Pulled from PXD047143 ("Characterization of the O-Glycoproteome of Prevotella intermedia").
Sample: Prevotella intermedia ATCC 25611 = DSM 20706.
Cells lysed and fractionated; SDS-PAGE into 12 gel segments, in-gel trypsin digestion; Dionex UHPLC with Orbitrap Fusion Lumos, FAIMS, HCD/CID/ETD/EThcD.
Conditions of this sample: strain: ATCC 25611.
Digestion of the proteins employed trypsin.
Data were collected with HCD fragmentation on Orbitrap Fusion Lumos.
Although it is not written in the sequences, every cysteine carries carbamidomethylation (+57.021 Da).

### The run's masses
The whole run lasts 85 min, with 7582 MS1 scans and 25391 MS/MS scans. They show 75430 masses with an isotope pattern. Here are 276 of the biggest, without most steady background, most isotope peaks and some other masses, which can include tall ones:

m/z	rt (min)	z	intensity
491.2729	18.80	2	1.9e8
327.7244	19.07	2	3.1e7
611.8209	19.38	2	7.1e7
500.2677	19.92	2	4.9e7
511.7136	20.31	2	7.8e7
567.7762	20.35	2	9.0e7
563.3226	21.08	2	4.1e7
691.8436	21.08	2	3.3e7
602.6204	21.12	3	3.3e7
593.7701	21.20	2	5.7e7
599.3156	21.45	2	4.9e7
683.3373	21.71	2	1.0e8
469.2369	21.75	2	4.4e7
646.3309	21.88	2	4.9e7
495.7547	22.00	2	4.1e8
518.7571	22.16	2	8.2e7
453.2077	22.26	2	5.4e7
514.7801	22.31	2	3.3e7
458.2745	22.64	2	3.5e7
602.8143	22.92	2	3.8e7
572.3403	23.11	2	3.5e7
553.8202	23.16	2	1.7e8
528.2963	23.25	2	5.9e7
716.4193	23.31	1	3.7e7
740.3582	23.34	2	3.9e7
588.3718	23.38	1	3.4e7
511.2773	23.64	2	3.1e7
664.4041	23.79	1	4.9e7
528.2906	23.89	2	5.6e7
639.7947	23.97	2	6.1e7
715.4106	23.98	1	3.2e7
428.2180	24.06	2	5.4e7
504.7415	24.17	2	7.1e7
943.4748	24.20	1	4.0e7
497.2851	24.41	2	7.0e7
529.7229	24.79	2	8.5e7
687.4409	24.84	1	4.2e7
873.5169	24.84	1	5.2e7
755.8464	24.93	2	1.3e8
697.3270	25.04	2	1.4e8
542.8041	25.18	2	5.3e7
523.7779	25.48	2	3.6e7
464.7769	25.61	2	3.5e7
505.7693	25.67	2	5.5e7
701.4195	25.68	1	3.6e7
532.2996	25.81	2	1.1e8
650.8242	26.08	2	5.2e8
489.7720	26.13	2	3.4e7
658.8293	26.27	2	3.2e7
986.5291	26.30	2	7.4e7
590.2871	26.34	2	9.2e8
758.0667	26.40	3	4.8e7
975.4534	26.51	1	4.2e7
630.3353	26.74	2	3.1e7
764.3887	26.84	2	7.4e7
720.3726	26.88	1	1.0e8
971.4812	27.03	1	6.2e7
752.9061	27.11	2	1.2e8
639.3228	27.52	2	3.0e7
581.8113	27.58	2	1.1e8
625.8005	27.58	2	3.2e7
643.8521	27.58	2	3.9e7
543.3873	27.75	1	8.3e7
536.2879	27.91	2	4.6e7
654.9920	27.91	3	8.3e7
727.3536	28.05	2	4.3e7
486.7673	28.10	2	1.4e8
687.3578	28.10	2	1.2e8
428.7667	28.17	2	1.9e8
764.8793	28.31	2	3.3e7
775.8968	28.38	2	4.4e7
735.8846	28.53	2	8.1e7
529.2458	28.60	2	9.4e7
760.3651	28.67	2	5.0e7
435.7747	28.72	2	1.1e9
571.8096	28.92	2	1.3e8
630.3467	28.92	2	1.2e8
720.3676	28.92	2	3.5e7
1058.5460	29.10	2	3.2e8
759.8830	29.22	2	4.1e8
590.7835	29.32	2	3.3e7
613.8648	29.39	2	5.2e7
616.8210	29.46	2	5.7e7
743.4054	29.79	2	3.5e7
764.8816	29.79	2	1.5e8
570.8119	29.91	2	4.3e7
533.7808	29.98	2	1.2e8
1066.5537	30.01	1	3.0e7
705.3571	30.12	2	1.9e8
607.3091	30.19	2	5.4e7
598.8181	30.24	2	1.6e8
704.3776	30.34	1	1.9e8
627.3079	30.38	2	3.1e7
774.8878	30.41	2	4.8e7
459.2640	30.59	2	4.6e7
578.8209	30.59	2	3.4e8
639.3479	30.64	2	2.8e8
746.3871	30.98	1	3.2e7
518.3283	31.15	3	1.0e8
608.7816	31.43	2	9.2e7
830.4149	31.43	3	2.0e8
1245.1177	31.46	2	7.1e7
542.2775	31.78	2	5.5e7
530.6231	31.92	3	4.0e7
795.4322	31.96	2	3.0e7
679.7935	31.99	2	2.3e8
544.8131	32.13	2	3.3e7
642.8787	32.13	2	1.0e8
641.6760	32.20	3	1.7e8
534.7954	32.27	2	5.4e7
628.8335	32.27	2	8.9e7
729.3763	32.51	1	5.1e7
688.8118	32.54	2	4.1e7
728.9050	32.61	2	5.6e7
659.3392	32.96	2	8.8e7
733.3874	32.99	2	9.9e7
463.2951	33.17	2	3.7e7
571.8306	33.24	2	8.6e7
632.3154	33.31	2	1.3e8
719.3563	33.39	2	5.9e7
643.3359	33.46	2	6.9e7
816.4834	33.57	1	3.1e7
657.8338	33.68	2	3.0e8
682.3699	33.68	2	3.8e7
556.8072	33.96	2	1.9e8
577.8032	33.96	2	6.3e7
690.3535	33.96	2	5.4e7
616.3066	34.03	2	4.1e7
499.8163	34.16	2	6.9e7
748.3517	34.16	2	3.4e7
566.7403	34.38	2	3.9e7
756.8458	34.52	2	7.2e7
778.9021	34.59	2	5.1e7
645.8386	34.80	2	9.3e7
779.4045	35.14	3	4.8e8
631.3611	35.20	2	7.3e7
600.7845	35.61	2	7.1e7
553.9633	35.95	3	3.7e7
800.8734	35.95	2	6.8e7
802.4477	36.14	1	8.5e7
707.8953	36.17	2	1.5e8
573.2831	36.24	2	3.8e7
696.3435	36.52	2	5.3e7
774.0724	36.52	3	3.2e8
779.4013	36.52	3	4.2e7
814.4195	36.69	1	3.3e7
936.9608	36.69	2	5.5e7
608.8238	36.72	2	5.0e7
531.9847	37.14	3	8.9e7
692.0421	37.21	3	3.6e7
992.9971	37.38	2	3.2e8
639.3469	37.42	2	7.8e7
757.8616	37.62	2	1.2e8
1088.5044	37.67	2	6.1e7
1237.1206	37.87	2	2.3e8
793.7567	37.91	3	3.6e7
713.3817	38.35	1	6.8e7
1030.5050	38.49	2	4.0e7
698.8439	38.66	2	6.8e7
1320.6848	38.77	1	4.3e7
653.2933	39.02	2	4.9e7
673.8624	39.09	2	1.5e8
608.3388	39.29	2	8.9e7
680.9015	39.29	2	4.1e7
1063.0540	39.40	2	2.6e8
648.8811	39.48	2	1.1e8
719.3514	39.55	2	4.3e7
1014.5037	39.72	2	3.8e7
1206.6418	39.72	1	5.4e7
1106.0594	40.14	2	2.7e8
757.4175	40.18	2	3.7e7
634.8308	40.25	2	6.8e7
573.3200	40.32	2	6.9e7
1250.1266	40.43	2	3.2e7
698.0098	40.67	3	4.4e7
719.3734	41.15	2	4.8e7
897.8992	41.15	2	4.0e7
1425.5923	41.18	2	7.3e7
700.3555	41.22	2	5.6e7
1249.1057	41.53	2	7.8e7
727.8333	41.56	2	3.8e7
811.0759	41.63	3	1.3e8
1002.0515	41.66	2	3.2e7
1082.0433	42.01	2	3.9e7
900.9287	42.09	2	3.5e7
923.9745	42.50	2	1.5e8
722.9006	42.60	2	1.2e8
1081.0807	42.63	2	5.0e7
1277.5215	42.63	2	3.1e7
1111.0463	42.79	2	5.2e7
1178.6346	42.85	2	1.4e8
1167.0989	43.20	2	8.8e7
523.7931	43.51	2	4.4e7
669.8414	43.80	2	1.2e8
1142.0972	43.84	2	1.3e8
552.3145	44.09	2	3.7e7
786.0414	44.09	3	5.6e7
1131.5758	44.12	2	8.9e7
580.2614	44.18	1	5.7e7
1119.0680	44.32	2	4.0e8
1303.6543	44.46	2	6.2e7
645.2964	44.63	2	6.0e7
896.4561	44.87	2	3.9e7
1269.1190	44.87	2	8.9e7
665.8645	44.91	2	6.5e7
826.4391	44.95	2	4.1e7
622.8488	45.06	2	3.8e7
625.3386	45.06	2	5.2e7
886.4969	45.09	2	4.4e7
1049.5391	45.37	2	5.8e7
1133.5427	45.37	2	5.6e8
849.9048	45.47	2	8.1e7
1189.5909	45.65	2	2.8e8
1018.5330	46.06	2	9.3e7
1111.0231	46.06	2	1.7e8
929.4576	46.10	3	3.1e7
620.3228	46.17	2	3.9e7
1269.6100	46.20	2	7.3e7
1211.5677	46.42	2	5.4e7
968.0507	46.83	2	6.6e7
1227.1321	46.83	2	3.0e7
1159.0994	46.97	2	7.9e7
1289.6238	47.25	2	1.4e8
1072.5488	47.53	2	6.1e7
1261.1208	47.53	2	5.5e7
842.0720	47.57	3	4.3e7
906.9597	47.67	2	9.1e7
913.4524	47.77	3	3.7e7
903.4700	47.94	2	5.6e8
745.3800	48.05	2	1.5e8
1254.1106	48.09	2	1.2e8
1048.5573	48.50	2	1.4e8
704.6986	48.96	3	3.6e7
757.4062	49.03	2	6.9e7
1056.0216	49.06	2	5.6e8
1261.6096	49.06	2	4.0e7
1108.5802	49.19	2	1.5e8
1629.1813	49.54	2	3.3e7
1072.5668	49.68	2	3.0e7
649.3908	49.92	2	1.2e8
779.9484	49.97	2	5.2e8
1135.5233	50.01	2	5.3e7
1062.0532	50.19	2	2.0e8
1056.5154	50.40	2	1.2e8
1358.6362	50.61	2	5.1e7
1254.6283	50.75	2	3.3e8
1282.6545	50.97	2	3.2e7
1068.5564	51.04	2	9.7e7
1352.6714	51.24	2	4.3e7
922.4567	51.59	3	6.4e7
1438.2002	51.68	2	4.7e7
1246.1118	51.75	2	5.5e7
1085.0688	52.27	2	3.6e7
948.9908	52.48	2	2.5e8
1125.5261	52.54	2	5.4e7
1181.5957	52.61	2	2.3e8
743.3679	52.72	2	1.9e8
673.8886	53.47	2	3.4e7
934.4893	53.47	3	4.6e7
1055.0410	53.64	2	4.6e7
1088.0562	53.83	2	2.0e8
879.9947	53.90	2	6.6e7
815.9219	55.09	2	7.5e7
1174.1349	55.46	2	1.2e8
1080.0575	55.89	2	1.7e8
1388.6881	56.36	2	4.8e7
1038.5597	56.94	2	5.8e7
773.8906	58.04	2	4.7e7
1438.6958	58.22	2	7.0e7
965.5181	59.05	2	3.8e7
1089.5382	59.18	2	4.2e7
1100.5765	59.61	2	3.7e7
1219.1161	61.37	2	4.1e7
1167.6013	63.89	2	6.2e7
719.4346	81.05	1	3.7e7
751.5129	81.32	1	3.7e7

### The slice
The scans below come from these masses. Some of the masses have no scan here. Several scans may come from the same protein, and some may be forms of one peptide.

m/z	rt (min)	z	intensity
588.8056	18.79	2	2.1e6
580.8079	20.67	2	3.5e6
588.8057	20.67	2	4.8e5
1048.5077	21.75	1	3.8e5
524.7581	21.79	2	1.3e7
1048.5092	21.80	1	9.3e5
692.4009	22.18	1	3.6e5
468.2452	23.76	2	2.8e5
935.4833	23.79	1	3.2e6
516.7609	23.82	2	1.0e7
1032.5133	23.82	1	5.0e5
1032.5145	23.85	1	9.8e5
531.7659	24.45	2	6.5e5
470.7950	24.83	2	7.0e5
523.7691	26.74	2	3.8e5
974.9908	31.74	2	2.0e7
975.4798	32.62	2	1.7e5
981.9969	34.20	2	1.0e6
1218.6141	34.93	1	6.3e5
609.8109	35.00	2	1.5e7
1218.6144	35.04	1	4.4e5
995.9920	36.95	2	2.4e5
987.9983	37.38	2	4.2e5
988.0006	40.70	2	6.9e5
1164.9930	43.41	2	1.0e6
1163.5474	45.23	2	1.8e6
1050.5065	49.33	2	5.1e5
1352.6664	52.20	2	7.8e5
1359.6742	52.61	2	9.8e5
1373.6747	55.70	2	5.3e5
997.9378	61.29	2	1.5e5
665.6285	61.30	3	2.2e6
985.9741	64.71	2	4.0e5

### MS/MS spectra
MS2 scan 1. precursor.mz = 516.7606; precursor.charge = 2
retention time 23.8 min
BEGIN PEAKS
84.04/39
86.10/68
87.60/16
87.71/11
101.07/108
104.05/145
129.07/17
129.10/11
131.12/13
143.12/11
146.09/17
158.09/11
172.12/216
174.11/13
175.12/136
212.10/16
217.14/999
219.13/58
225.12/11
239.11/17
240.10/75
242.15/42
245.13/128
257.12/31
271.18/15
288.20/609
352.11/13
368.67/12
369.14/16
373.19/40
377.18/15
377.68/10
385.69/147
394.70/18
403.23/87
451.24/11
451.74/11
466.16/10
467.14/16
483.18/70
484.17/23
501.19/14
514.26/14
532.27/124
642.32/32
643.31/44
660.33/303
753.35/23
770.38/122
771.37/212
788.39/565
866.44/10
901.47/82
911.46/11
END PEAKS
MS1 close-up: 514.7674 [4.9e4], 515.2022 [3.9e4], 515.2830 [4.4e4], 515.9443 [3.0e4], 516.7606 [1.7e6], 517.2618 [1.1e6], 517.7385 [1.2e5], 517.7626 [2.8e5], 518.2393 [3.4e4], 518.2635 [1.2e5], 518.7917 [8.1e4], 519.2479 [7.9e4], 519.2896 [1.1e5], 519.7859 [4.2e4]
Assignments: 217.14: a2; 288.20: y2; 788.39: y6; 660.33: y5; 771.37: y6-NH3; 385.69: y6-H2O++; 104.05: imm(M); 175.12: y1; 245.13: b2; 532.27: y4; 770.38: y6-H2O; 101.07: imm(Q); 403.23: y3; 901.47: y7; 86.10: imm(L/I); 643.31: y5-NH3; 242.15: int(IQ); 373.19: b3; 84.04: imm(E-H2O); 642.32: y5-H2O; 257.12: int(QQ); 394.70: y6++; 271.18: y2-NH3; 514.26: y4-H2O; 501.19: int(QQED); 158.09: y1-NH3; 451.74: y7++ 13C; 451.24: y7++
Interpretation: MIQQEDIR
How sure: 99%
Protein: L-threonylcarbamoyladenylate synthase (CLI71_11910, A0A246ETU5)

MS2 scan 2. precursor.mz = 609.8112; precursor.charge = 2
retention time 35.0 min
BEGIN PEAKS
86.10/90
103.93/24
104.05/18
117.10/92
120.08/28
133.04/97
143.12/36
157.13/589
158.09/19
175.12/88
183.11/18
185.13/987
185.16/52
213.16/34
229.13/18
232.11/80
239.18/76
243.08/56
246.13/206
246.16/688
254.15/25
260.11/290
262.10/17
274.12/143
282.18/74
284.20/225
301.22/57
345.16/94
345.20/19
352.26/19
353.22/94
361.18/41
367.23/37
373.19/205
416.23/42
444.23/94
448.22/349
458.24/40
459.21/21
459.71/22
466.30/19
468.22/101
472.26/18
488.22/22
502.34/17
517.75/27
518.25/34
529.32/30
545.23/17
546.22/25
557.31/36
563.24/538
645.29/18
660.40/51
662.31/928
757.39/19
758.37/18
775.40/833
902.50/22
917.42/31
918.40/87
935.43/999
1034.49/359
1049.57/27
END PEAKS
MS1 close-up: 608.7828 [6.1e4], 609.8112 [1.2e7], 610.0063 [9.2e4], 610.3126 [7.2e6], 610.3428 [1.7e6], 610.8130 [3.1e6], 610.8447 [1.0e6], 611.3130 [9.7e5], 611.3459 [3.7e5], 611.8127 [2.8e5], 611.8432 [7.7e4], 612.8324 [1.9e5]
Assignments: 935.43: y8; 185.13: b2; 662.31: y6; 775.40: y7; 246.16: y2; 157.13: a2; 563.24: y5; 1034.49: y9; 448.22: y4; 260.11: int(VC); 284.20: b3; 246.13: int(CL-CO); 373.19: int(LVC); 274.12: int(CL); 468.22: y8++; 133.04: imm(C(cam)); 444.23: b4; 86.10: imm(L/I); 175.12: y1; 918.40: y8-NH3; 232.11: int(VC-CO); 185.16: int(LV-CO); 416.23: a4; 361.18: y3; 557.31: b5; 518.25: y9++ 13C; 213.16: int(LV); 917.42: y8-H2O; 529.32: a5; 517.75: y9++; 546.22: y5-NH3; 459.71: y8-H2O++ 13C; 488.22: int(CLVD); 459.21: y8-H2O++; 757.39: y7-H2O; 158.09: y1-NH3; 472.26: int(VCLV); 229.13: y2-NH3; 645.29: y6-NH3; 758.37: y7-NH3; 545.23: y5-H2O
Interpretation: ALVCLVDSDAR
How sure: 99%
Protein: L-threonylcarbamoyladenylate synthase (CLI71_11910, A0A246ETU5)
Likely also present: AVFNQGTITIR (2+, m/z 610.34): 502.34: y4; 660.40: y6; 902.50: y8; 1049.57: y9

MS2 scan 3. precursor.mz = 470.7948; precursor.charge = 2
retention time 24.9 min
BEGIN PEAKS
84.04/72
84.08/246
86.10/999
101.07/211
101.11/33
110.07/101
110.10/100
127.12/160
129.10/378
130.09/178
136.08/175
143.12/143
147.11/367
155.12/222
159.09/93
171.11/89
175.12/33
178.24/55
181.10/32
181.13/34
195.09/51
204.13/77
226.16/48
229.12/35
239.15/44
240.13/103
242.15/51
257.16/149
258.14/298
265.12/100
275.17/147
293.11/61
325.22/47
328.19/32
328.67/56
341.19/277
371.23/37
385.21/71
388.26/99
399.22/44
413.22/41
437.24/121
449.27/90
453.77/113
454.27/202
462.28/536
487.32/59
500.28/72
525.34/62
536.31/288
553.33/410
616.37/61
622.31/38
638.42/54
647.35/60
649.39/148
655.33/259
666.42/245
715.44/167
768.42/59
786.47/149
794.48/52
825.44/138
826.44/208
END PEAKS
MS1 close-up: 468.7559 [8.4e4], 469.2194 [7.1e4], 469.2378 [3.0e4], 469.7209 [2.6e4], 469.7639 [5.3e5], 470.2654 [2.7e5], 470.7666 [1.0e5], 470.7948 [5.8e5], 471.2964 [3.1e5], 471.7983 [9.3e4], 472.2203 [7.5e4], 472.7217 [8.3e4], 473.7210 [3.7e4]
Assignments: 86.10: imm(L/I); 462.28: prec-NH3++; 553.33: b5; 129.10: y1-H2O; 147.11: y1; 258.14: y2-NH3; 536.31: b5-NH3; 84.08: imm(K-NH3); 666.42: b6; 155.12: b1; 101.07: imm(Q); 454.27: b4; 130.09: y1-NH3; 715.44: y6; 127.12: a1; 786.47: y7; 257.16: y2-H2O; 649.39: b6-NH3; 275.17: y2; 143.12: int(AV-CO); 437.24: b4-NH3; 388.26: y3; 171.11: int(AV); 84.04: imm(E-H2O); 525.34: a5; 616.37: y5; 487.32: y4; 638.42: a6; 794.48: b7; 242.15: int(LQ); 226.16: b2; 325.22: b3; 399.22: int(AVEV); 371.23: y3-NH3; 229.12: int(VE); 101.11: imm(K); 328.19: int(VEV)
Interpretation: (+26)-KAVEVLQK
How sure: 90%
Protein: L-threonylcarbamoyladenylate synthase (CLI71_11910, A0A246ETU5)

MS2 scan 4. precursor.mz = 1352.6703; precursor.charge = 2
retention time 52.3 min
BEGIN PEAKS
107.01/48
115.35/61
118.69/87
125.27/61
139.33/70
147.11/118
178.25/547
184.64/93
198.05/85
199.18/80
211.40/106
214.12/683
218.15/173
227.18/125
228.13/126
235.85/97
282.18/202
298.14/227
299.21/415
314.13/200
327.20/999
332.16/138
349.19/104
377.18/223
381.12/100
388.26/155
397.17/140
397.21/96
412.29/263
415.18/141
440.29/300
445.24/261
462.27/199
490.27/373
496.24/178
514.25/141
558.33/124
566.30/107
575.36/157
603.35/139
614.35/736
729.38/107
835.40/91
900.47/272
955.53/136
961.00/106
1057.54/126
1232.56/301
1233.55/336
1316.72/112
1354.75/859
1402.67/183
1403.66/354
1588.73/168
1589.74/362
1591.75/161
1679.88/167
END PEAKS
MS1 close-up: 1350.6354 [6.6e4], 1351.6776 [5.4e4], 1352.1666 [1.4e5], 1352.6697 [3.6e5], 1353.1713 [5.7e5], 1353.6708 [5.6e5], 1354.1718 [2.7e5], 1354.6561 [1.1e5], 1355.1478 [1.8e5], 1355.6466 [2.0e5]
Assignments: 327.20: b4; 614.35: y6; 214.12: b3; 299.21: y3-H2O; 1232.56: y12; 440.29: b5; 900.47: y9; 412.29: a5; 298.14: int(PEA); 314.13: int(PTD); 1402.67: y14; 218.15: y2; 575.36: a6; 388.26: y4; 415.18: int(PTDT); 514.25: int(PTDTV); 603.35: b6; 228.13: int(GIG); 147.11: y1; 397.21: int(PEAV); 835.40: y16-H2O++
Interpretation: GGVILYPTDTVWGIGCDATNPEAVAK
How sure: 90%
Protein: L-threonylcarbamoyladenylate synthase (CLI71_11910, A0A246ETU5)

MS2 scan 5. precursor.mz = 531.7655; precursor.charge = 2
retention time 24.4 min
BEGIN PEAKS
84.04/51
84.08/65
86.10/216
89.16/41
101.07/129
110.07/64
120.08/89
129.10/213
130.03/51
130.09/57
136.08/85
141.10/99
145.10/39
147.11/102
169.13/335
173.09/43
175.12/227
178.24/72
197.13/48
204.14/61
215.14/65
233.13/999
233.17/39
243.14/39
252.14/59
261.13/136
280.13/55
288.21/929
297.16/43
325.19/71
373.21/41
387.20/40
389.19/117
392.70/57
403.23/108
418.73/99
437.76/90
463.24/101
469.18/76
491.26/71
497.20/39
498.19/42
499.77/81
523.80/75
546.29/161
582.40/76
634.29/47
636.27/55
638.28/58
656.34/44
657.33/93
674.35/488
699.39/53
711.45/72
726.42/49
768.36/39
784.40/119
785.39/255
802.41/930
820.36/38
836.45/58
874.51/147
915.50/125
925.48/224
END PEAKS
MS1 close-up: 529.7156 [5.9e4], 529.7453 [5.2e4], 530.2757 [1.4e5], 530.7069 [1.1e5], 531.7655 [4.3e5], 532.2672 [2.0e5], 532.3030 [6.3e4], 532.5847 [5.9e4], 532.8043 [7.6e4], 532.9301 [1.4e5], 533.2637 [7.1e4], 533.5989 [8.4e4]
Against scan 1, the neutral mass is about 30.01 Da heavier. Recurring here: scan 1's y1, y2 and y3.
Assignments: 233.13: a2; 802.41: y6; 288.21: y2; 674.35: y5; 785.39: y6-NH3; 175.12: y1; 86.10: imm(L/I); 546.29: y4; 261.13: b2; 101.07: imm(Q); 915.50: y7; 784.40: y6-H2O; 389.19: b3; 403.23: y3; 657.33: y5-NH3; 499.77: prec-CH4SO++; 325.19: b3-CH4SO; 392.70: y6-H2O++; 84.04: imm(Q-NH3); 197.13: b2-CH4SO; 656.34: y5-H2O
Interpretation: M(ox)IQQE(me)DIR
How sure: 90%
Protein: L-threonylcarbamoyladenylate synthase (CLI71_11910, A0A246ETU5)

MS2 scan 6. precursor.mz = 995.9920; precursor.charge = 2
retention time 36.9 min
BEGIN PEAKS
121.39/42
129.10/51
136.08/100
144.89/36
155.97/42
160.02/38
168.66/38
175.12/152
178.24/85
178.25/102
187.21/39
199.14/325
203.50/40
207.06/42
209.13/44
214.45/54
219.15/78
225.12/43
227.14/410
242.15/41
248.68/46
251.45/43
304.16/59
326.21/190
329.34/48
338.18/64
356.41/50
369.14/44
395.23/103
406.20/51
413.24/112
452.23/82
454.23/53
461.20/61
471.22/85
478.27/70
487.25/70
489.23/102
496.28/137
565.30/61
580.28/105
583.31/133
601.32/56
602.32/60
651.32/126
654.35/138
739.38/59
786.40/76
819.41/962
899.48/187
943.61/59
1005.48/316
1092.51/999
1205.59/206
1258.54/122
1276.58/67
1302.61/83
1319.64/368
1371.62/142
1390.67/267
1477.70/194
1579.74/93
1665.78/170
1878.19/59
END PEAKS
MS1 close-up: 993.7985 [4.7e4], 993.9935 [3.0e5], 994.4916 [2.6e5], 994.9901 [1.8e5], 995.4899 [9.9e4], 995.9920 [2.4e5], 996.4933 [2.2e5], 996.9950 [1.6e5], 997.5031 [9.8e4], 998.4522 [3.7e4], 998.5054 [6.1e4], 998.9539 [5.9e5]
Assignments: 1092.51: y10; 819.41: y7; 227.14: b2; 1319.64: y12; 199.14: a2; 1005.48: y9; 1390.67: y13; 1205.59: y11; 1477.70: y14; 326.21: b3; 899.48: b9; 1665.78: y16; 175.12: y1; 654.35: b7-H2O; 496.28: b5-H2O; 583.31: b6-H2O; 651.32: y5; 413.24: b4; 580.28: y4; 395.23: b4-H2O; 136.08: imm(Y); 1302.61: y12-NH3; 452.23: y3; 786.40: b8; 338.18: y2; 601.32: b6; 209.13: b2-H2O
Interpretation: (ac)-AIVSTSANISGEPAAQNYR
How sure: 85%
Protein: L-threonylcarbamoyladenylate synthase (CLI71_11910, A0A246ETU5)

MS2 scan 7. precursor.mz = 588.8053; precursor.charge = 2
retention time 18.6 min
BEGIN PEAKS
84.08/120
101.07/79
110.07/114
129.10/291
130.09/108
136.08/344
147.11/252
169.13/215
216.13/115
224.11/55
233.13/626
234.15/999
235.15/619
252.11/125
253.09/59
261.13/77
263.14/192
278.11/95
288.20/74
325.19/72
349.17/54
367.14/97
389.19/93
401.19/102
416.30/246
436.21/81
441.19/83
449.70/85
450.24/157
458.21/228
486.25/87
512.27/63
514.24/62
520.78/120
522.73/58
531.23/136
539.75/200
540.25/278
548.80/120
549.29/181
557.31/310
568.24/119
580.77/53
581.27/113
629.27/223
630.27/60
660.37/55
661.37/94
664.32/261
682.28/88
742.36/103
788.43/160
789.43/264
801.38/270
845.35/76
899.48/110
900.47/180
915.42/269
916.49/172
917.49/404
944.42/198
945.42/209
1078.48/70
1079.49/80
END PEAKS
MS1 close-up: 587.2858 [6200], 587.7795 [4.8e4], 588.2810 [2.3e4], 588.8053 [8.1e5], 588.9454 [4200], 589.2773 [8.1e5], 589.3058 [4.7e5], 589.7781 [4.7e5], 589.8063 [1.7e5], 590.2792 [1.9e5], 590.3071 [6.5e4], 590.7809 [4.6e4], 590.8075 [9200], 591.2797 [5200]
Against scan 5, the neutral mass is about 114.08 Da heavier. Recurring here: that scan's b2 and b3. Shifted by that mass: scan 5's y4 to 660.37 (y5 here), y5 to 788.43 (y6 here), y6 to 916.49 (y7 here).
Assignments: 233.13: a2; 129.10: y1-H2O; 147.11: y1; 416.30: y3; 916.49: y7; 788.43: y6; 84.08: imm(K-NH3); 130.09: y1-NH3; 389.19: b3; 101.07: imm(Q); 261.13: b2; 325.19: b3-CH4SO; 660.37: y5
Interpretation: M(ox)IQQEDIRK
How sure: 99%
Protein: L-threonylcarbamoyladenylate synthase (CLI71_11910, A0A246ETU5)

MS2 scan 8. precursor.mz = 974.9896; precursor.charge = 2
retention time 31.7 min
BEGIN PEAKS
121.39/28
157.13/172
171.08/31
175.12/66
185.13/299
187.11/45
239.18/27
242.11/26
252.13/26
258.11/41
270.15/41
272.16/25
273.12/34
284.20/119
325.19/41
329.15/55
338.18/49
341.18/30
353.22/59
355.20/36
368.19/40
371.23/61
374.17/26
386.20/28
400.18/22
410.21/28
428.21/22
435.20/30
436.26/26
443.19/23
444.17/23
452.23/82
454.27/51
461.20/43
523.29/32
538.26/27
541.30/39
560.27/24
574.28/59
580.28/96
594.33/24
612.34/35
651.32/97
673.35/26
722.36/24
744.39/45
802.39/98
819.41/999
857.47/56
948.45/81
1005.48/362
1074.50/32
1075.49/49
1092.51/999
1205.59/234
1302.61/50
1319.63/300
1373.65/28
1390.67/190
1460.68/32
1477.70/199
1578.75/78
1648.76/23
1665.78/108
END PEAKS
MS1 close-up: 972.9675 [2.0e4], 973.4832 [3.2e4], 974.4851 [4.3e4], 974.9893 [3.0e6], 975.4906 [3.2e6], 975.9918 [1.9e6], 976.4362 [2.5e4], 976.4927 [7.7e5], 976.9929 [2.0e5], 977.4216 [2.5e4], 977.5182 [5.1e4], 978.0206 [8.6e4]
Compared with scan 6, this peptide measures about 42.00 Da lighter. The peaks in common include scan 6's y7, y9, y10, y11, y12, y13, y14 and y16. Moved by the same mass: scan 6's b2 to 185.13, b3 to 284.20, b4 to 371.23, b8 to 744.39, b9 to 857.47.
Assignments: 1092.51: y10; 819.41: y7; 1005.48: y9; 1319.63: y12; 185.13: b2; 1205.59: y11; 1477.70: y14; 1390.67: y13; 157.13: a2; 284.20: b3; 1665.78: y16; 802.39: y7-NH3; 651.32: y5; 580.28: y4; 452.23: y3; 948.45: y8; 1578.75: y15; 175.12: y1; 371.23: b4; 353.22: b4-H2O; 857.47: b9; 454.27: b5-H2O; 1302.61: y12-NH3; 338.18: y2; 1075.49: y10-NH3; 744.39: b8; 187.11: int(VS); 368.19: int(PAAQ); 541.30: b6-H2O; 612.34: b7-H2O; 273.12: int(SAN); 1460.68: y14-NH3; 1074.50: y10-H2O; 435.20: y3-NH3; 1373.65: y13-NH3; 386.20: int(SANI); 374.17: int(TSAN); 722.36: y6; 1648.76: y16-NH3
Interpretation: AIVSTSANISGEPAAQNYR
How sure: 99%
Protein: L-threonylcarbamoyladenylate synthase (CLI71_11910, A0A246ETU5)

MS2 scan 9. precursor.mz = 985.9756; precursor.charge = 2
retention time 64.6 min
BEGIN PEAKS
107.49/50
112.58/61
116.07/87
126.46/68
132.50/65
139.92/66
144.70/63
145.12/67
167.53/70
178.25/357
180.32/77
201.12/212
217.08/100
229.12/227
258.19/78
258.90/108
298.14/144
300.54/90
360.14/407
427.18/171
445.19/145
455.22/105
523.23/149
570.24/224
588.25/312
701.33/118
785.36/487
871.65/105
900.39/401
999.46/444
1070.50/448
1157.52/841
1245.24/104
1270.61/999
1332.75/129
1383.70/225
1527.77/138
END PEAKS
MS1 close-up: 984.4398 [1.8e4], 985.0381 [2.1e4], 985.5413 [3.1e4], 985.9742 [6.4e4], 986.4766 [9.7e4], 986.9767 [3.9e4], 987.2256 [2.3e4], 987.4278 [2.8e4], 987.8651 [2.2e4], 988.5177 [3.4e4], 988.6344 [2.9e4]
Assignments: -
Interpretation: not identified

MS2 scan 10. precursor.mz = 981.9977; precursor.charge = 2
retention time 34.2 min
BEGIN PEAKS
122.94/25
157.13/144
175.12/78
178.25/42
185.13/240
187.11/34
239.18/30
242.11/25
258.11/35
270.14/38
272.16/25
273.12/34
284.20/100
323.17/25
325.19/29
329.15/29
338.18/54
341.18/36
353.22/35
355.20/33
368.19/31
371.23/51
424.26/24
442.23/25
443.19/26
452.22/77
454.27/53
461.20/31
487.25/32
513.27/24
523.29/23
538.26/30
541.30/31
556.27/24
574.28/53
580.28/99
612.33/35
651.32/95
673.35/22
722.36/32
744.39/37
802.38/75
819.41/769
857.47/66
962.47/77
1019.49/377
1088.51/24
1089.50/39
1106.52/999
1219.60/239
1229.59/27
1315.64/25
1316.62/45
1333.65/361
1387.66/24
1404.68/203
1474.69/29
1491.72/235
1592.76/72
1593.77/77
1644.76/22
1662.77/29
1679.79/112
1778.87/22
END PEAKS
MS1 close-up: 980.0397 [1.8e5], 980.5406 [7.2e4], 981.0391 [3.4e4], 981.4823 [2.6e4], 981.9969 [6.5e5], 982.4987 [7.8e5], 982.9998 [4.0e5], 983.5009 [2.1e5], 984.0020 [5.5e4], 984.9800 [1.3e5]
Compared with scan 8, this peptide measures about 14.02 Da heavier. Shared peaks include scan 8's b9, y1, y2, y3, y4, y5, y6 and y7. Shifted by that mass: that scan's y8 to 962.47, y9 to 1019.49, y10 to 1106.52, y11 to 1219.60, y12 to 1333.65.
Assignments: 1106.52: y10; 819.41: y7; 1019.49: y9; 1333.65: y12; 185.13: b2; 1219.60: y11; 1491.72: y14; 1404.68: y13; 157.13: a2; 1679.79: y16; 284.20: b3; 580.28: y4; 651.32: y5; 175.12: y1; 452.22: y3; 962.47: y8; 1593.77: y15 13C; 802.38: y7-NH3; 1592.76: y15; 857.47: b9; 338.18: y2; 454.27: b5-H2O; 371.23: b4; 1316.62: y12-NH3; 1089.50: y10-NH3; 744.39: b8; 353.22: b4-H2O; 612.33: b7-H2O; 187.11: int(VS); 273.12: int(SAN); 722.36: y6; 368.19: int(PAAQ); 541.30: b6-H2O; 1474.69: y14-NH3; 1662.77: y16-NH3; 1315.64: y12-H2O; 1387.66: y13-NH3; 1088.51: y10-H2O; 1778.87: y17
Interpretation: AIVSTSANISGE(me)PAAQNYR
How sure: 90%
Protein: L-threonylcarbamoyladenylate synthase (CLI71_11910, A0A246ETU5)

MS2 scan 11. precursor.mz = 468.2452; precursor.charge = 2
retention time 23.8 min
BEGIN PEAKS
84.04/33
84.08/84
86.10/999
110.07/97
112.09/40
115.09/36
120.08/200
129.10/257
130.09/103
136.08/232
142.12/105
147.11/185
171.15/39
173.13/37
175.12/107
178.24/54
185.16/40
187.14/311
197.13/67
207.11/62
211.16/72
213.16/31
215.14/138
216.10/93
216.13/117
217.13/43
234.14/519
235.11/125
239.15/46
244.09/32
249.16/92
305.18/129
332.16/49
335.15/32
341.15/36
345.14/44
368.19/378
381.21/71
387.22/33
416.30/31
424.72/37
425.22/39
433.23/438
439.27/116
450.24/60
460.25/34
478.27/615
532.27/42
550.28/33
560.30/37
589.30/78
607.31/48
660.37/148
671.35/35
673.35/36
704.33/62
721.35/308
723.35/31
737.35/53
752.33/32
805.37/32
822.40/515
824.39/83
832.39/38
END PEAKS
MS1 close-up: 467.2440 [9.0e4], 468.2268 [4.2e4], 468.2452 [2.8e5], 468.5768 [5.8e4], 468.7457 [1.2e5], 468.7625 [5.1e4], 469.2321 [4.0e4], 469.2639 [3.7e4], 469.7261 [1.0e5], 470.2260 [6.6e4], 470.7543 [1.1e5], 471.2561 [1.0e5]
Assignments: 86.10: imm(L/I); 478.27: y4; 234.14: y2; 822.40: y7; 187.14: a2; 721.35: y6; 129.10: y1-H2O; 120.08: imm(F); 147.11: y1; 215.14: b2; 235.11: int(FS); 216.13: y2-H2O; 130.09: y1-NH3; 216.10: int(TN); 84.08: imm(K-NH3); 589.30: y5-H2O; 381.21: y3; 197.13: b2-H2O; 207.11: int(FS-CO); 704.33: y6-NH3; 332.16: int(PFS); 607.31: y5; 345.14: int(TNE); 341.15: int(NEP); 460.25: y4-H2O; 84.04: imm(E-H2O); 244.09: int(NE); 805.37: y7-NH3
Interpretation: ITNEPFSK
How sure: 99%
Protein: L-threonylcarbamoyladenylate synthase (CLI71_11910, A0A246ETU5)

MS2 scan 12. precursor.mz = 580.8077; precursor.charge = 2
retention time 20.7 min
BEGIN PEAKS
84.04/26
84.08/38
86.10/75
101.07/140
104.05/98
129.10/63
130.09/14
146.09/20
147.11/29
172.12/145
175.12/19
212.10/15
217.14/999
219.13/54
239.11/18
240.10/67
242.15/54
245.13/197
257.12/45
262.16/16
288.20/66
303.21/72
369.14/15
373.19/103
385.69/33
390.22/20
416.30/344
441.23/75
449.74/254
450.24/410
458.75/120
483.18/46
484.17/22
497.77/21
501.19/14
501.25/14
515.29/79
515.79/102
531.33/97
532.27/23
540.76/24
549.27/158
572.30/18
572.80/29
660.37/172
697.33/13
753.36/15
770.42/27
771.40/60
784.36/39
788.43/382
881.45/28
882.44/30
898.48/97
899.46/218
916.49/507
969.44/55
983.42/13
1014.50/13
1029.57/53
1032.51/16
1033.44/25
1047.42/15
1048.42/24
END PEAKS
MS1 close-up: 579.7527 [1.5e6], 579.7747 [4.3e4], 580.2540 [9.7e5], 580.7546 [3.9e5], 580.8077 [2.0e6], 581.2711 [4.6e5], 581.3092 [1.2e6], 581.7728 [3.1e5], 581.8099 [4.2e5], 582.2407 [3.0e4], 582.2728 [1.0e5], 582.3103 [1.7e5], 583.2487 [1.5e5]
Relative to scan 7, the neutral mass is about 16.00 Da lighter. Recurring here: that scan's y1, y3, y5, y6 and y7. Shifted by that mass: scan 7's b2 to 245.13, b3 to 373.19.
Assignments: 217.14: a2; 916.49: y7; 450.24: y7-NH3++; 788.43: y6; 416.30: y3; 449.74: y7-H2O++; 899.46: y7-NH3; 245.13: b2; 660.37: y5; 101.07: imm(Q); 458.75: y7++; 373.19: b3; 515.79: y8++ 13C; 104.05: imm(M); 531.33: y4; 898.48: y7-H2O; 515.29: y8++; 86.10: imm(L/I); 303.21: y2; 129.10: y1-H2O; 771.40: y6-NH3; 242.15: int(IQ); 1029.57: y8; 257.12: int(QQ); 84.08: imm(K-NH3); 147.11: y1; 770.42: y6-H2O; 84.04: imm(E-H2O); 572.30: prec-NH3++; 501.19: int(QQED); 130.09: y1-NH3; 501.25: b4; 1014.50: b8
Interpretation: MIQQEDIRK
How sure: 99%
Protein: L-threonylcarbamoyladenylate synthase (CLI71_11910, A0A246ETU5)

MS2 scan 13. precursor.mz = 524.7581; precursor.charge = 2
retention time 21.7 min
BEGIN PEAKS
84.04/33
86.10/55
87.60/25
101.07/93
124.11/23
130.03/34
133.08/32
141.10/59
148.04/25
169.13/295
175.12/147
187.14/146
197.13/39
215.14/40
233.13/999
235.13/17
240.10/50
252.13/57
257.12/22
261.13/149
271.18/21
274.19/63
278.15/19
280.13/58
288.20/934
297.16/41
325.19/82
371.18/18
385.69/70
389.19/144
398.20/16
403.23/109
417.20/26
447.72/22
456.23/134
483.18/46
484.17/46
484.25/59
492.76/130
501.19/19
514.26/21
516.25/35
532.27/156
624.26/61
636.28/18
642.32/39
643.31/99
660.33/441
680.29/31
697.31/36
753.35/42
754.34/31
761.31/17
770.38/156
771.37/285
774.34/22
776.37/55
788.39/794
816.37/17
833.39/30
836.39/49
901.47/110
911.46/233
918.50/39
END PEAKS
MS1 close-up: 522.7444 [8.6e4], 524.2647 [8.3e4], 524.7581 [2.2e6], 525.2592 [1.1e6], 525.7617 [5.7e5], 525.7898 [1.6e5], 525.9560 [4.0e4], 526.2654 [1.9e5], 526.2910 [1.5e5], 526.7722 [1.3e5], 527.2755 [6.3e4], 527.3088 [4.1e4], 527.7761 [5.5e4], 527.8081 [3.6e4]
Compared with scan 5, this peptide measures about 14.01 Da lighter. Shared peaks include that scan's b2, b3, y1, y2 and y3. Shifted by that mass: scan 5's y4 to 532.27, y5 to 660.33, y6 to 788.39, y7 to 901.47.
Assignments: 233.13: a2; 288.20: y2; 788.39: y6; 660.33: y5; 771.37: y6-NH3; 770.38: y6-H2O; 532.27: y4; 261.13: b2; 175.12: y1; 389.19: b3; 492.76: prec-CH4SO++; 901.47: y7; 403.23: y3; 643.31: y5-NH3; 101.07: imm(Q); 325.19: b3-CH4SO; 385.69: y6-H2O++; 86.10: imm(L/I); 197.13: b2-CH4SO; 642.32: y5-H2O; 697.31: b6-CH4SO; 516.25: prec-NH3++; 84.04: imm(E-H2O); 257.12: int(QQ); 271.18: y2-NH3; 514.26: y4-H2O; 501.19: int(QQED); 371.18: b3-H2O; 761.31: b6
Interpretation: M(ox)IQQEDIR
How sure: 99%
Protein: L-threonylcarbamoyladenylate synthase (CLI71_11910, A0A246ETU5)

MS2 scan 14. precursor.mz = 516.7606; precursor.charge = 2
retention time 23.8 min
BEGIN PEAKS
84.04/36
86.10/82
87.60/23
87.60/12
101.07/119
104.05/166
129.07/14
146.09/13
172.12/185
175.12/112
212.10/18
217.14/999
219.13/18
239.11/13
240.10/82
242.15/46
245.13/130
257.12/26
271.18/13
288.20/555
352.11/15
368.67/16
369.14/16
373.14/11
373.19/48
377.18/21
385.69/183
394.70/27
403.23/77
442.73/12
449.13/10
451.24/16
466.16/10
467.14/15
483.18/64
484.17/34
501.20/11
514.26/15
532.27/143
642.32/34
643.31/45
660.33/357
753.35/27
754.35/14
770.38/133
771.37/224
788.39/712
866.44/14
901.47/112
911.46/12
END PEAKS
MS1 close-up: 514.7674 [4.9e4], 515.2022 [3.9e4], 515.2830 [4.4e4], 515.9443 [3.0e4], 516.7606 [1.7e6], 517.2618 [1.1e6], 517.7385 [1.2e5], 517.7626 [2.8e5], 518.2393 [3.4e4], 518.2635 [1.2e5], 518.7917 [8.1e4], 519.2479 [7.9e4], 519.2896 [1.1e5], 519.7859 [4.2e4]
The same precursor as scan 1 and at about the same time. The peaks in common include scan 1's y2, y3, y4, y5, y6, y6++, y7 and y7++.
Assignments: 217.14: a2; 788.39: y6; 288.20: y2; 660.33: y5; 771.37: y6-NH3; 385.69: y6-H2O++; 104.05: imm(M); 532.27: y4; 770.38: y6-H2O; 245.13: b2; 101.07: imm(Q); 175.12: y1; 901.47: y7; 86.10: imm(L/I); 403.23: y3; 373.19: b3; 242.15: int(IQ); 643.31: y5-NH3; 84.04: imm(E-H2O); 642.32: y5-H2O; 394.70: y6++; 257.12: int(QQ); 451.24: y7++; 514.26: y4-H2O; 271.18: y2-NH3; 442.73: y7-NH3++; 501.20: int(QQED); 373.14: int(QED)
Interpretation: MIQQEDIR
How sure: 99%
Protein: L-threonylcarbamoyladenylate synthase (CLI71_11910, A0A246ETU5)

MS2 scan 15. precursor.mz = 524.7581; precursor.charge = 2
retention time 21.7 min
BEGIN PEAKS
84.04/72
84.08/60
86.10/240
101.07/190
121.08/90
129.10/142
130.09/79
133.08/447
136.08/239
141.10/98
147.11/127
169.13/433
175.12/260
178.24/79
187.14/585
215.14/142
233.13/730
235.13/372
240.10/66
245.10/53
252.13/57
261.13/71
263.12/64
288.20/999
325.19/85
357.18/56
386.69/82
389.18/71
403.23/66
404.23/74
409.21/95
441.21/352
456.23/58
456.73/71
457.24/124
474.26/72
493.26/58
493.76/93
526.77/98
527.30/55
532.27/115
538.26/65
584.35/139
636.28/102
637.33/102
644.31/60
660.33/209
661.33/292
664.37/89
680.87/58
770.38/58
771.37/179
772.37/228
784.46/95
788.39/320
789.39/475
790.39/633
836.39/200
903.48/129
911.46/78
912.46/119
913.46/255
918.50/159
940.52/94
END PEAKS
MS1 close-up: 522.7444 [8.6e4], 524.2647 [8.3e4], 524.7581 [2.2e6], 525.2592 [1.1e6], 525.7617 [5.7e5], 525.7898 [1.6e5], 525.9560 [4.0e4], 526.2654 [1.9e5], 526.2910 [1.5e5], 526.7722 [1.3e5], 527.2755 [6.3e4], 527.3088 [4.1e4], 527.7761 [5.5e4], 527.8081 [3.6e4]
Same precursor as scan 13 and at about the same time. Recurring here: that scan's b2, b3, y1, y2, y3, y4, y5 and y6.
Assignments: 288.20: y2; 233.13: a2; 788.39: y6; 175.12: y1; 86.10: imm(L/I); 660.33: y5; 101.07: imm(Q); 771.37: y6-NH3; 532.27: y4; 325.19: b3-CH4SO; 84.04: imm(E-H2O); 389.18: b3; 261.13: b2; 403.23: y3; 770.38: y6-H2O
Interpretation: M(ox)IQQEDIR
How sure: 99%
Protein: L-threonylcarbamoyladenylate synthase (CLI71_11910, A0A246ETU5)

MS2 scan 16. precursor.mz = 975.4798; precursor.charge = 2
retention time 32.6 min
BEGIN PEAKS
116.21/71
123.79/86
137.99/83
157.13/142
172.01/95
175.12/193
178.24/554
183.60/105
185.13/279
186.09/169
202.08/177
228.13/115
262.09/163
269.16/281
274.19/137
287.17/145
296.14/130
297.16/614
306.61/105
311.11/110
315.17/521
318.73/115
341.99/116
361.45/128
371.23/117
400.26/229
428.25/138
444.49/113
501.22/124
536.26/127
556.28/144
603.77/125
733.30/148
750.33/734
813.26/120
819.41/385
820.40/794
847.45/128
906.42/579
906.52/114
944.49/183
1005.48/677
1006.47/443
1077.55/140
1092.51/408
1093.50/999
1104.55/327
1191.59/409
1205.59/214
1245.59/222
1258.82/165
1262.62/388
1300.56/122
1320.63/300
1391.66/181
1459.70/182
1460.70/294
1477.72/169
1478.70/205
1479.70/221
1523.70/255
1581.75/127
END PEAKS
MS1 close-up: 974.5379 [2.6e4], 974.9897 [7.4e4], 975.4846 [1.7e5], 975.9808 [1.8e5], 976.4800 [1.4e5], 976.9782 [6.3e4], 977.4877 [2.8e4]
Against scan 8, the neutral mass is about 0.98 Da heavier. Shared peaks include scan 8's b2, b4, y1, y7, y9, y10 and y11. Shifted by that mass: that scan's y12 to 1320.63, y13 to 1391.66, y14 to 1478.70.
Assignments: 1005.48: y9; 1092.51: y10; 819.41: y7; 1320.63: y12; 1460.70: y14-H2O; 185.13: b2; 1479.70: y14 13C; 1205.59: y11; 1478.70: y14; 175.12: y1; 1391.66: y13; 157.13: a2; 371.23: b4
Interpretation: AIVSTSAN(deam)ISGEPAAQNYR
How sure: 98%
Protein: L-threonylcarbamoyladenylate synthase (CLI71_11910, A0A246ETU5)

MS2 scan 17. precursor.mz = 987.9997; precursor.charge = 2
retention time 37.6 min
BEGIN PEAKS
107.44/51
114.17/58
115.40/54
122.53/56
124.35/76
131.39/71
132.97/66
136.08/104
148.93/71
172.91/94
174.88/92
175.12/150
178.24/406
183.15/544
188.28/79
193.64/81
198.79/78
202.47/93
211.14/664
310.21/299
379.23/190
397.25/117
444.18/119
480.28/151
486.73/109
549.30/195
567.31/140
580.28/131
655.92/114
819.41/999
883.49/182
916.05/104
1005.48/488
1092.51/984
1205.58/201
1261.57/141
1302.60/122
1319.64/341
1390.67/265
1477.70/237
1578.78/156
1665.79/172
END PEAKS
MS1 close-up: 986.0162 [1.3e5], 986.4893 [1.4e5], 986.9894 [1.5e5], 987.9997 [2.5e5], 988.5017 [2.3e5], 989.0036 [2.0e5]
Compared with scan 8, this peptide measures about 26.02 Da heavier. The peaks in common include scan 8's y7, y9, y10, y11, y12, y13, y14 and y16. Shifted by that mass: that scan's b2 to 211.14, b3 to 310.21, b4 to 397.25, b9 to 883.49.
Assignments: 819.41: y7; 1092.51: y10; 211.14: b2; 183.15: a2; 1005.48: y9; 1319.64: y12; 310.21: b3; 1390.67: y13; 1477.70: y14; 1205.58: y11; 379.23: b4-H2O; 883.49: b9; 1665.79: y16; 480.28: b5-H2O; 175.12: y1; 567.31: b6-H2O; 580.28: y4; 1302.60: y12-NH3; 397.25: b4; 136.08: imm(Y)
Interpretation: (+26)-AIVSTSANISGEPAAQNYR
How sure: 75%
Protein: L-threonylcarbamoyladenylate synthase (CLI71_11910, A0A246ETU5), if the peptide is right

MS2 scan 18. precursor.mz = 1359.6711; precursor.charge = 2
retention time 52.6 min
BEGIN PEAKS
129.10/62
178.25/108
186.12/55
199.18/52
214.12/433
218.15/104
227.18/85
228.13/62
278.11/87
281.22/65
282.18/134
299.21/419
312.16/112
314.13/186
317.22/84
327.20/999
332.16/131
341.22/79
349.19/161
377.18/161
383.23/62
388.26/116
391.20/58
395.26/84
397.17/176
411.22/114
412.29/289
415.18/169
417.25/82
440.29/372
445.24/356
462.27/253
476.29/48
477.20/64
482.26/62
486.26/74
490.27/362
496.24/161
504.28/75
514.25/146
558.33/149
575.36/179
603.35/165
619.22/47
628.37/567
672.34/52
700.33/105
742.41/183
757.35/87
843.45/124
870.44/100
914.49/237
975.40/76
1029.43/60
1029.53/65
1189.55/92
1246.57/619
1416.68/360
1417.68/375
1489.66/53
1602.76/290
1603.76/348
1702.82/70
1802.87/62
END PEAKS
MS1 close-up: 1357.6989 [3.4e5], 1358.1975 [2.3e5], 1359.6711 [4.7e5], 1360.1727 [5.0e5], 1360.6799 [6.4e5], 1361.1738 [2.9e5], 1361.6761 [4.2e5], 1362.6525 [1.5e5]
Compared with scan 4, the neutral mass is about 14.00 Da heavier. Shared peaks include scan 4's b3, b4, b5, b6, y2 and y4. Moved by the same mass: that scan's y6 to 628.37, y9 to 914.49, y12 to 1246.57, y14 to 1416.68.
Assignments: 327.20: b4; 1246.57: y12; 628.37: y6; 214.12: b3; 299.21: y3-H2O; 1417.68: y14 13C; 440.29: b5; 1416.68: y14; 1603.76: y15 13C; 1602.76: y15; 412.29: a5; 914.49: y9; 314.13: int(PTD); 742.41: y7; 575.36: a6; 415.18: int(PTDT); 603.35: b6; 514.25: int(PTDTV); 843.45: y8; 388.26: y4; 411.22: int(PE(me)AV); 312.16: int(PE(me)A); 700.33: y14-NH3++; 218.15: y2; 1189.55: y11; 227.18: int(IL); 317.22: y3; 1029.53: y10; 477.20: int(YPTD); 228.13: int(GIG); 482.26: int(PE(me)AVA); 1802.87: y17; 129.10: y1-H2O; 186.12: a3; 199.18: int(IL-CO)
Interpretation: GGVILYPTDTVWGIGCDATNPE(me)AVAK
How sure: 90%
Protein: L-threonylcarbamoyladenylate synthase (CLI71_11910, A0A246ETU5)

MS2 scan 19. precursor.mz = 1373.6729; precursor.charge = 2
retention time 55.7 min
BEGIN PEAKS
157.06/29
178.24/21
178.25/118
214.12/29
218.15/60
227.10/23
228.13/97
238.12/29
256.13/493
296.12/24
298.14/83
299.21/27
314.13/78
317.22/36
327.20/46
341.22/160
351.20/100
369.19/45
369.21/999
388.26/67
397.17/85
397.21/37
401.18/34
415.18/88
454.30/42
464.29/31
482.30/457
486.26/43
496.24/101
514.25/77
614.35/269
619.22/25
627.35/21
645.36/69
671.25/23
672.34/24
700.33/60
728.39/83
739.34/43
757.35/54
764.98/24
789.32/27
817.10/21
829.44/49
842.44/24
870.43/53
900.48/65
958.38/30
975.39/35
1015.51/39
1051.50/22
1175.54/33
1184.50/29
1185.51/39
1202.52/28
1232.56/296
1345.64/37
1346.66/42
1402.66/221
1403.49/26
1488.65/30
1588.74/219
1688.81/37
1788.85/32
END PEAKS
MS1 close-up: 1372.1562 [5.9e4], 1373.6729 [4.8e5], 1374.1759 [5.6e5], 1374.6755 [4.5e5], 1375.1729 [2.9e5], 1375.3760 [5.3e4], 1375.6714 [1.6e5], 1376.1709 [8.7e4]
Relative to scan 4, this peptide measures about 42.01 Da heavier. The peaks in common include that scan's y2, y4, y6, y9, y12 and y14. Shifted by that mass: that scan's b3 to 256.13, b4 to 369.21, b5 to 482.30, b6 to 645.36.
Assignments: 369.21: b4; 256.13: b3; 482.30: b5; 1232.56: y12; 614.35: y6; 1402.66: y14; 1588.74: y15; 341.22: a4; 351.20: b4-H2O; 228.13: a3; 415.18: int(PTDT); 728.39: y7; 298.14: int(PEA); 314.13: int(PTD); 514.25: int(PTDTV); 645.36: b6; 388.26: y4; 900.48: y9; 700.33: int(PTDTVW); 218.15: y2; 829.44: y8; 1346.66: y13 13C; 454.30: a5; 1015.51: y10; 1345.64: y13; 397.21: int(PEAV); 317.22: y3; 1175.54: y11; 1788.85: y17; 464.29: b5-H2O; 157.06: b2; 238.12: b3-H2O; 299.21: y3-H2O; 296.12: int(PTD-H2O); 227.10: int(PE); 1051.50: y20++; 627.35: b6-H2O
Interpretation: (ac)-GGVILYPTDTVWGIGCDATNPEAVAK
How sure: 90%
Protein: L-threonylcarbamoyladenylate synthase (CLI71_11910, A0A246ETU5)

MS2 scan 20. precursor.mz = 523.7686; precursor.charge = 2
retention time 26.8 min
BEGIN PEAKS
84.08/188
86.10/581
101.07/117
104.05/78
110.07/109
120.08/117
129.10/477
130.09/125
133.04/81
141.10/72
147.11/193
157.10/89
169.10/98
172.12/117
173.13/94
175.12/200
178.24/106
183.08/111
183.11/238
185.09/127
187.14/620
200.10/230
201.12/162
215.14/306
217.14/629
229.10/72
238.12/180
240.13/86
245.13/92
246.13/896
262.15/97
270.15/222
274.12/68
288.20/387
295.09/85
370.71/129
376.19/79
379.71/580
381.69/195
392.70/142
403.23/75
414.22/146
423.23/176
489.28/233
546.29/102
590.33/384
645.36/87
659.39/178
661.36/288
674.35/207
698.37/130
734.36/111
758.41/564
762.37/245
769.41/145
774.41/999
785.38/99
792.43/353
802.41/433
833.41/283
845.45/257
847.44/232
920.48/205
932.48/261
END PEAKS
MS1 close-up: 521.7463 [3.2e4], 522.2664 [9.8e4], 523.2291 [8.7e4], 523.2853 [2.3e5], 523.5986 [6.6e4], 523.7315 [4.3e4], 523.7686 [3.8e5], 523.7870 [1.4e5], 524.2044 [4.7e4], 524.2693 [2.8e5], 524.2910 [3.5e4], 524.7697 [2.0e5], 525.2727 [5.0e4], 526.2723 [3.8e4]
Against scan 1, the neutral mass is about 14.02 Da heavier. Recurring here: that scan's b2, y1, y2 and y3. Moved by the same mass: that scan's y4 to 546.29, y5 to 674.35, y6 to 802.41.
Assignments: 217.14: a2; 86.10: imm(L/I); 802.41: y6; 288.20: y2; 674.35: y5; 175.12: y1; 392.70: y6-H2O++; 101.07: imm(Q); 546.29: y4; 785.38: y6-NH3; 245.13: b2; 104.05: imm(M); 403.23: y3
Interpretation: MIQQE(me)DIR
How sure: 75%
Protein: L-threonylcarbamoyladenylate synthase (CLI71_11910, A0A246ETU5), if the peptide is right

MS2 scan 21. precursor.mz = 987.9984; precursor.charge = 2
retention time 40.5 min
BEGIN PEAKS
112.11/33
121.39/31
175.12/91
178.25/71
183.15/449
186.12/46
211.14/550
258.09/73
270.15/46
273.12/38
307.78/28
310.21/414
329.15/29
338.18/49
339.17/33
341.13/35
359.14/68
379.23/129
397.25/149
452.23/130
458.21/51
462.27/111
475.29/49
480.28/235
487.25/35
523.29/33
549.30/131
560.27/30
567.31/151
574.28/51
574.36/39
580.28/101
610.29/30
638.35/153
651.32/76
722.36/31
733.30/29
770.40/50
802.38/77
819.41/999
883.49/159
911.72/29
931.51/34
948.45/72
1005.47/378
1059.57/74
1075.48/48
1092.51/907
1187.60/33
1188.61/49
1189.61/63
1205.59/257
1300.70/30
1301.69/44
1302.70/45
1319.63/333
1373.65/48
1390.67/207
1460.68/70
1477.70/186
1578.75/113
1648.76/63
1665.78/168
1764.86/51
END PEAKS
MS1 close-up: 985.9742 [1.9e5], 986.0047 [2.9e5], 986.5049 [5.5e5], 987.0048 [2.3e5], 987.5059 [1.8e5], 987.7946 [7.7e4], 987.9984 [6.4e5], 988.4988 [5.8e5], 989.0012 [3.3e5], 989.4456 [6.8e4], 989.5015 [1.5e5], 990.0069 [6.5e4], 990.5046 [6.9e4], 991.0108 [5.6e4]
Relative to scan 8, the neutral mass is about 26.02 Da heavier. Shared peaks include that scan's y9, y10, y11, y12, y13, y14, y15 and y16. Shifted by that mass: scan 8's b2 to 211.14, b3 to 310.21, b4 to 397.25, b8 to 770.40, b9 to 883.49.
Assignments: 819.41: y7; 1092.51: y10; 211.14: b2; 183.15: a2; 310.21: b3; 1005.47: y9; 1319.63: y12; 1205.59: y11; 480.28: b5-H2O; 1390.67: y13; 1477.70: y14; 1665.78: y16; 883.49: b9; 638.35: b7-H2O; 567.31: b6-H2O; 397.25: b4; 452.23: y3; 379.23: b4-H2O; 1578.75: y15; 580.28: y4; 175.12: y1; 802.38: y7-NH3; 651.32: y5; 948.45: y8; 1460.68: y14-NH3; 1648.76: y16-NH3; 1764.86: y17; 770.40: b8; 338.18: y2; 1075.48: y10-NH3; 1373.65: y13-NH3; 273.12: int(SAN); 722.36: y6
Interpretation: (+26)-AIVSTSANISGEPAAQNYR
How sure: 90%
Protein: L-threonylcarbamoyladenylate synthase (CLI71_11910, A0A246ETU5)

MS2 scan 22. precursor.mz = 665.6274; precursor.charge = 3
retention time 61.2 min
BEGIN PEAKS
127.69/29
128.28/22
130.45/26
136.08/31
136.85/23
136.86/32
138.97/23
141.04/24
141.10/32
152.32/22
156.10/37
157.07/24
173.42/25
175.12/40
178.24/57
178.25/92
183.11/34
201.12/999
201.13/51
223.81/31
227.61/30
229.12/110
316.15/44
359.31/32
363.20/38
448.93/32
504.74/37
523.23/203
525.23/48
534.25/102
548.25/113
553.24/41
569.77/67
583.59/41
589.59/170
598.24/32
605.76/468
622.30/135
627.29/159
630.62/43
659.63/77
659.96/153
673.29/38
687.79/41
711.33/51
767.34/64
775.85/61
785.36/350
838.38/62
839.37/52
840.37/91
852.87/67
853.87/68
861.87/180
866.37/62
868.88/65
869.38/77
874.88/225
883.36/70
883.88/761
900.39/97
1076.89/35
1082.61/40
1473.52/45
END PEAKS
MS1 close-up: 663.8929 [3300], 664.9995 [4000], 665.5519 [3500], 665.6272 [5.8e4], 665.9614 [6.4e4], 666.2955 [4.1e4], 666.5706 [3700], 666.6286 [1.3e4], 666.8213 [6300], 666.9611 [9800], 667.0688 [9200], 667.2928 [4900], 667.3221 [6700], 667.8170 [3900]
Assignments: 201.12: a2; 883.88: y15++; 785.36: y6; 874.88: y15-H2O++; 523.23: y4; 589.59: y15+++; 627.29: y16+++; 659.96: prec-NH3+++; 622.30: y5; 229.12: b2; 840.37: y14++; 659.63: prec-H2O+++; 767.34: y6-H2O; 775.85: y13++; 711.33: y12++; 316.15: b3; 175.12: y1; 363.20: y3; 598.24: y10++; 136.08: imm(Y)
Interpretation: DISEEILSAVDYVCTSR, carrying a calcium ion in place of two protons (+37.947 Da) at an undetermined site
How sure: 90%
Protein: L-threonylcarbamoyladenylate synthase (CLI71_11910, A0A246ETU5)

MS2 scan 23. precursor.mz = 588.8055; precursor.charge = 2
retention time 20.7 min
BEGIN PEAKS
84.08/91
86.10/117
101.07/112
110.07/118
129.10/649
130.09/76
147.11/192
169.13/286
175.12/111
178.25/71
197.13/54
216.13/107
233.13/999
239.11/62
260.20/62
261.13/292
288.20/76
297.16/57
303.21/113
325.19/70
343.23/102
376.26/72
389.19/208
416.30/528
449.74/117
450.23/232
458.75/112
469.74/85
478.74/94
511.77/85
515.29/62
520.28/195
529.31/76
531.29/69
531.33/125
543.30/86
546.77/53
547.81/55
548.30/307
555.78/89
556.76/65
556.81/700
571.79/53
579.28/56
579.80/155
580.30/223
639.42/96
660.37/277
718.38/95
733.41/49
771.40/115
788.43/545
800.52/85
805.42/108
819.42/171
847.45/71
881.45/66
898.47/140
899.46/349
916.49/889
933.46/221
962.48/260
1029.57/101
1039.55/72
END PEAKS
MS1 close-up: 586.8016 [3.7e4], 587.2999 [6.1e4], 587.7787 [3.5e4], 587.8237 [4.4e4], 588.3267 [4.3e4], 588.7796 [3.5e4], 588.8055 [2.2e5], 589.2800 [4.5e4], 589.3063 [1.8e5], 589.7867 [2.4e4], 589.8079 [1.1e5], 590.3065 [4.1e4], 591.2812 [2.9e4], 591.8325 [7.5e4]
Same precursor as scan 7, but 2 min later. The peaks in common include that scan's b2, b3, y1, y3, y5, y6 and y7.
Assignments: 233.13: a2; 916.49: y7; 556.81: prec-CH4SO++; 129.10: y1-H2O; 788.43: y6; 416.30: y3; 899.46: y7-NH3; 261.13: b2; 660.37: y5; 450.23: y7-NH3++; 580.30: prec-NH3++; 389.19: b3; 147.11: y1; 579.80: prec-H2O++; 898.47: y7-H2O; 531.33: y4; 449.74: y7-H2O++; 86.10: imm(L/I); 771.40: y6-NH3; 303.21: y2; 458.75: y7++; 101.07: imm(Q); 1029.57: y8; 84.08: imm(K-NH3); 130.09: y1-NH3; 325.19: b3-CH4SO; 515.29: y8++; 197.13: b2-CH4SO
Interpretation: M(ox)IQQEDIRK
How sure: 99%
Protein: L-threonylcarbamoyladenylate synthase (CLI71_11910, A0A246ETU5)

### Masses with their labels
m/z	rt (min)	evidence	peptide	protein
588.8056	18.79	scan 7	M(ox)IQQEDIRK	L-threonylcarbamoyladenylate synthase (A0A246ETU5)
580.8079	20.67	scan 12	MIQQEDIRK	L-threonylcarbamoyladenylate synthase (A0A246ETU5)
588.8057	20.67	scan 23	M(ox)IQQEDIRK	L-threonylcarbamoyladenylate synthase (A0A246ETU5)
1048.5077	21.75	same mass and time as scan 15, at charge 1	M(ox)IQQEDIR	L-threonylcarbamoyladenylate synthase (A0A246ETU5)
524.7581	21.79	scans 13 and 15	M(ox)IQQEDIR	L-threonylcarbamoyladenylate synthase (A0A246ETU5)
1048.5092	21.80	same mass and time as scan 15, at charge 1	M(ox)IQQEDIR	L-threonylcarbamoyladenylate synthase (A0A246ETU5)
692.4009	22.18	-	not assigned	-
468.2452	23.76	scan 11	ITNEPFSK	L-threonylcarbamoyladenylate synthase (A0A246ETU5)
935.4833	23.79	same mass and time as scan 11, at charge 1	ITNEPFSK	L-threonylcarbamoyladenylate synthase (A0A246ETU5)
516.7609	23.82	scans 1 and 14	MIQQEDIR	L-threonylcarbamoyladenylate synthase (A0A246ETU5)
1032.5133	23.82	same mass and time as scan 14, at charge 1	MIQQEDIR	L-threonylcarbamoyladenylate synthase (A0A246ETU5)
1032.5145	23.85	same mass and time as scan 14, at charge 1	MIQQEDIR	L-threonylcarbamoyladenylate synthase (A0A246ETU5)
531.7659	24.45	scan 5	M(ox)IQQE(me)DIR	L-threonylcarbamoyladenylate synthase (A0A246ETU5)
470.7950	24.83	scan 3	(+26)-KAVEVLQK	L-threonylcarbamoyladenylate synthase (A0A246ETU5)
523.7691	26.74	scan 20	MIQQE(me)DIR (uncertain)	L-threonylcarbamoyladenylate synthase (A0A246ETU5), if the peptide is right
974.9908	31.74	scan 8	AIVSTSANISGEPAAQNYR	L-threonylcarbamoyladenylate synthase (A0A246ETU5)
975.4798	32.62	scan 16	AIVSTSAN(deam)ISGEPAAQNYR	L-threonylcarbamoyladenylate synthase (A0A246ETU5)
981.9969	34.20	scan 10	AIVSTSANISGE(me)PAAQNYR	L-threonylcarbamoyladenylate synthase (A0A246ETU5)
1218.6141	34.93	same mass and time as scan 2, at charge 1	ALVCLVDSDAR	L-threonylcarbamoyladenylate synthase (A0A246ETU5)
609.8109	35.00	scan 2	ALVCLVDSDAR	L-threonylcarbamoyladenylate synthase (A0A246ETU5)
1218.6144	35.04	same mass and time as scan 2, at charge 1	ALVCLVDSDAR	L-threonylcarbamoyladenylate synthase (A0A246ETU5)
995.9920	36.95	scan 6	(ac)-AIVSTSANISGEPAAQNYR	L-threonylcarbamoyladenylate synthase (A0A246ETU5)
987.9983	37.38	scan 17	(+26)-AIVSTSANISGEPAAQNYR (uncertain)	L-threonylcarbamoyladenylate synthase (A0A246ETU5), if the peptide is right
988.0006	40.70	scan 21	(+26)-AIVSTSANISGEPAAQNYR	L-threonylcarbamoyladenylate synthase (A0A246ETU5)
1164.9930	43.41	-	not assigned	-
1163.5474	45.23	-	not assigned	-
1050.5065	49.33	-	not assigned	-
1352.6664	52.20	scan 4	GGVILYPTDTVWGIGCDATNPEAVAK	L-threonylcarbamoyladenylate synthase (A0A246ETU5)
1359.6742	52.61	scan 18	GGVILYPTDTVWGIGCDATNPE(me)AVAK	L-threonylcarbamoyladenylate synthase (A0A246ETU5)
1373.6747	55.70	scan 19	(ac)-GGVILYPTDTVWGIGCDATNPEAVAK	L-threonylcarbamoyladenylate synthase (A0A246ETU5)
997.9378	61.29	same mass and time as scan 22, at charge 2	DISEEILSAVDYVCTSR with a calcium ion in place of two protons (+37.947 Da) (unlocalised)	L-threonylcarbamoyladenylate synthase (A0A246ETU5)
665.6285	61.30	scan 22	DISEEILSAVDYVCTSR and a calcium ion in place of two protons (+37.947 Da), position not fixed by the fragments	L-threonylcarbamoyladenylate synthase (A0A246ETU5)
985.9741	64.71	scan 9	not assigned	-

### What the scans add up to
- Scans 1, 2, 3, 4, 5, 6, 7, 8, 10, 11, 12, 13, 14, 15, 16, 18, 19, 21, 22 and 23: 8 peptides of L-threonylcarbamoyladenylate synthase (CLI71_11910, A0A246ETU5). These scans cover residues 1-42, 54-64, 112-119 and 128-163 of its 189 residues. Scans 17 and 20 may belong here too.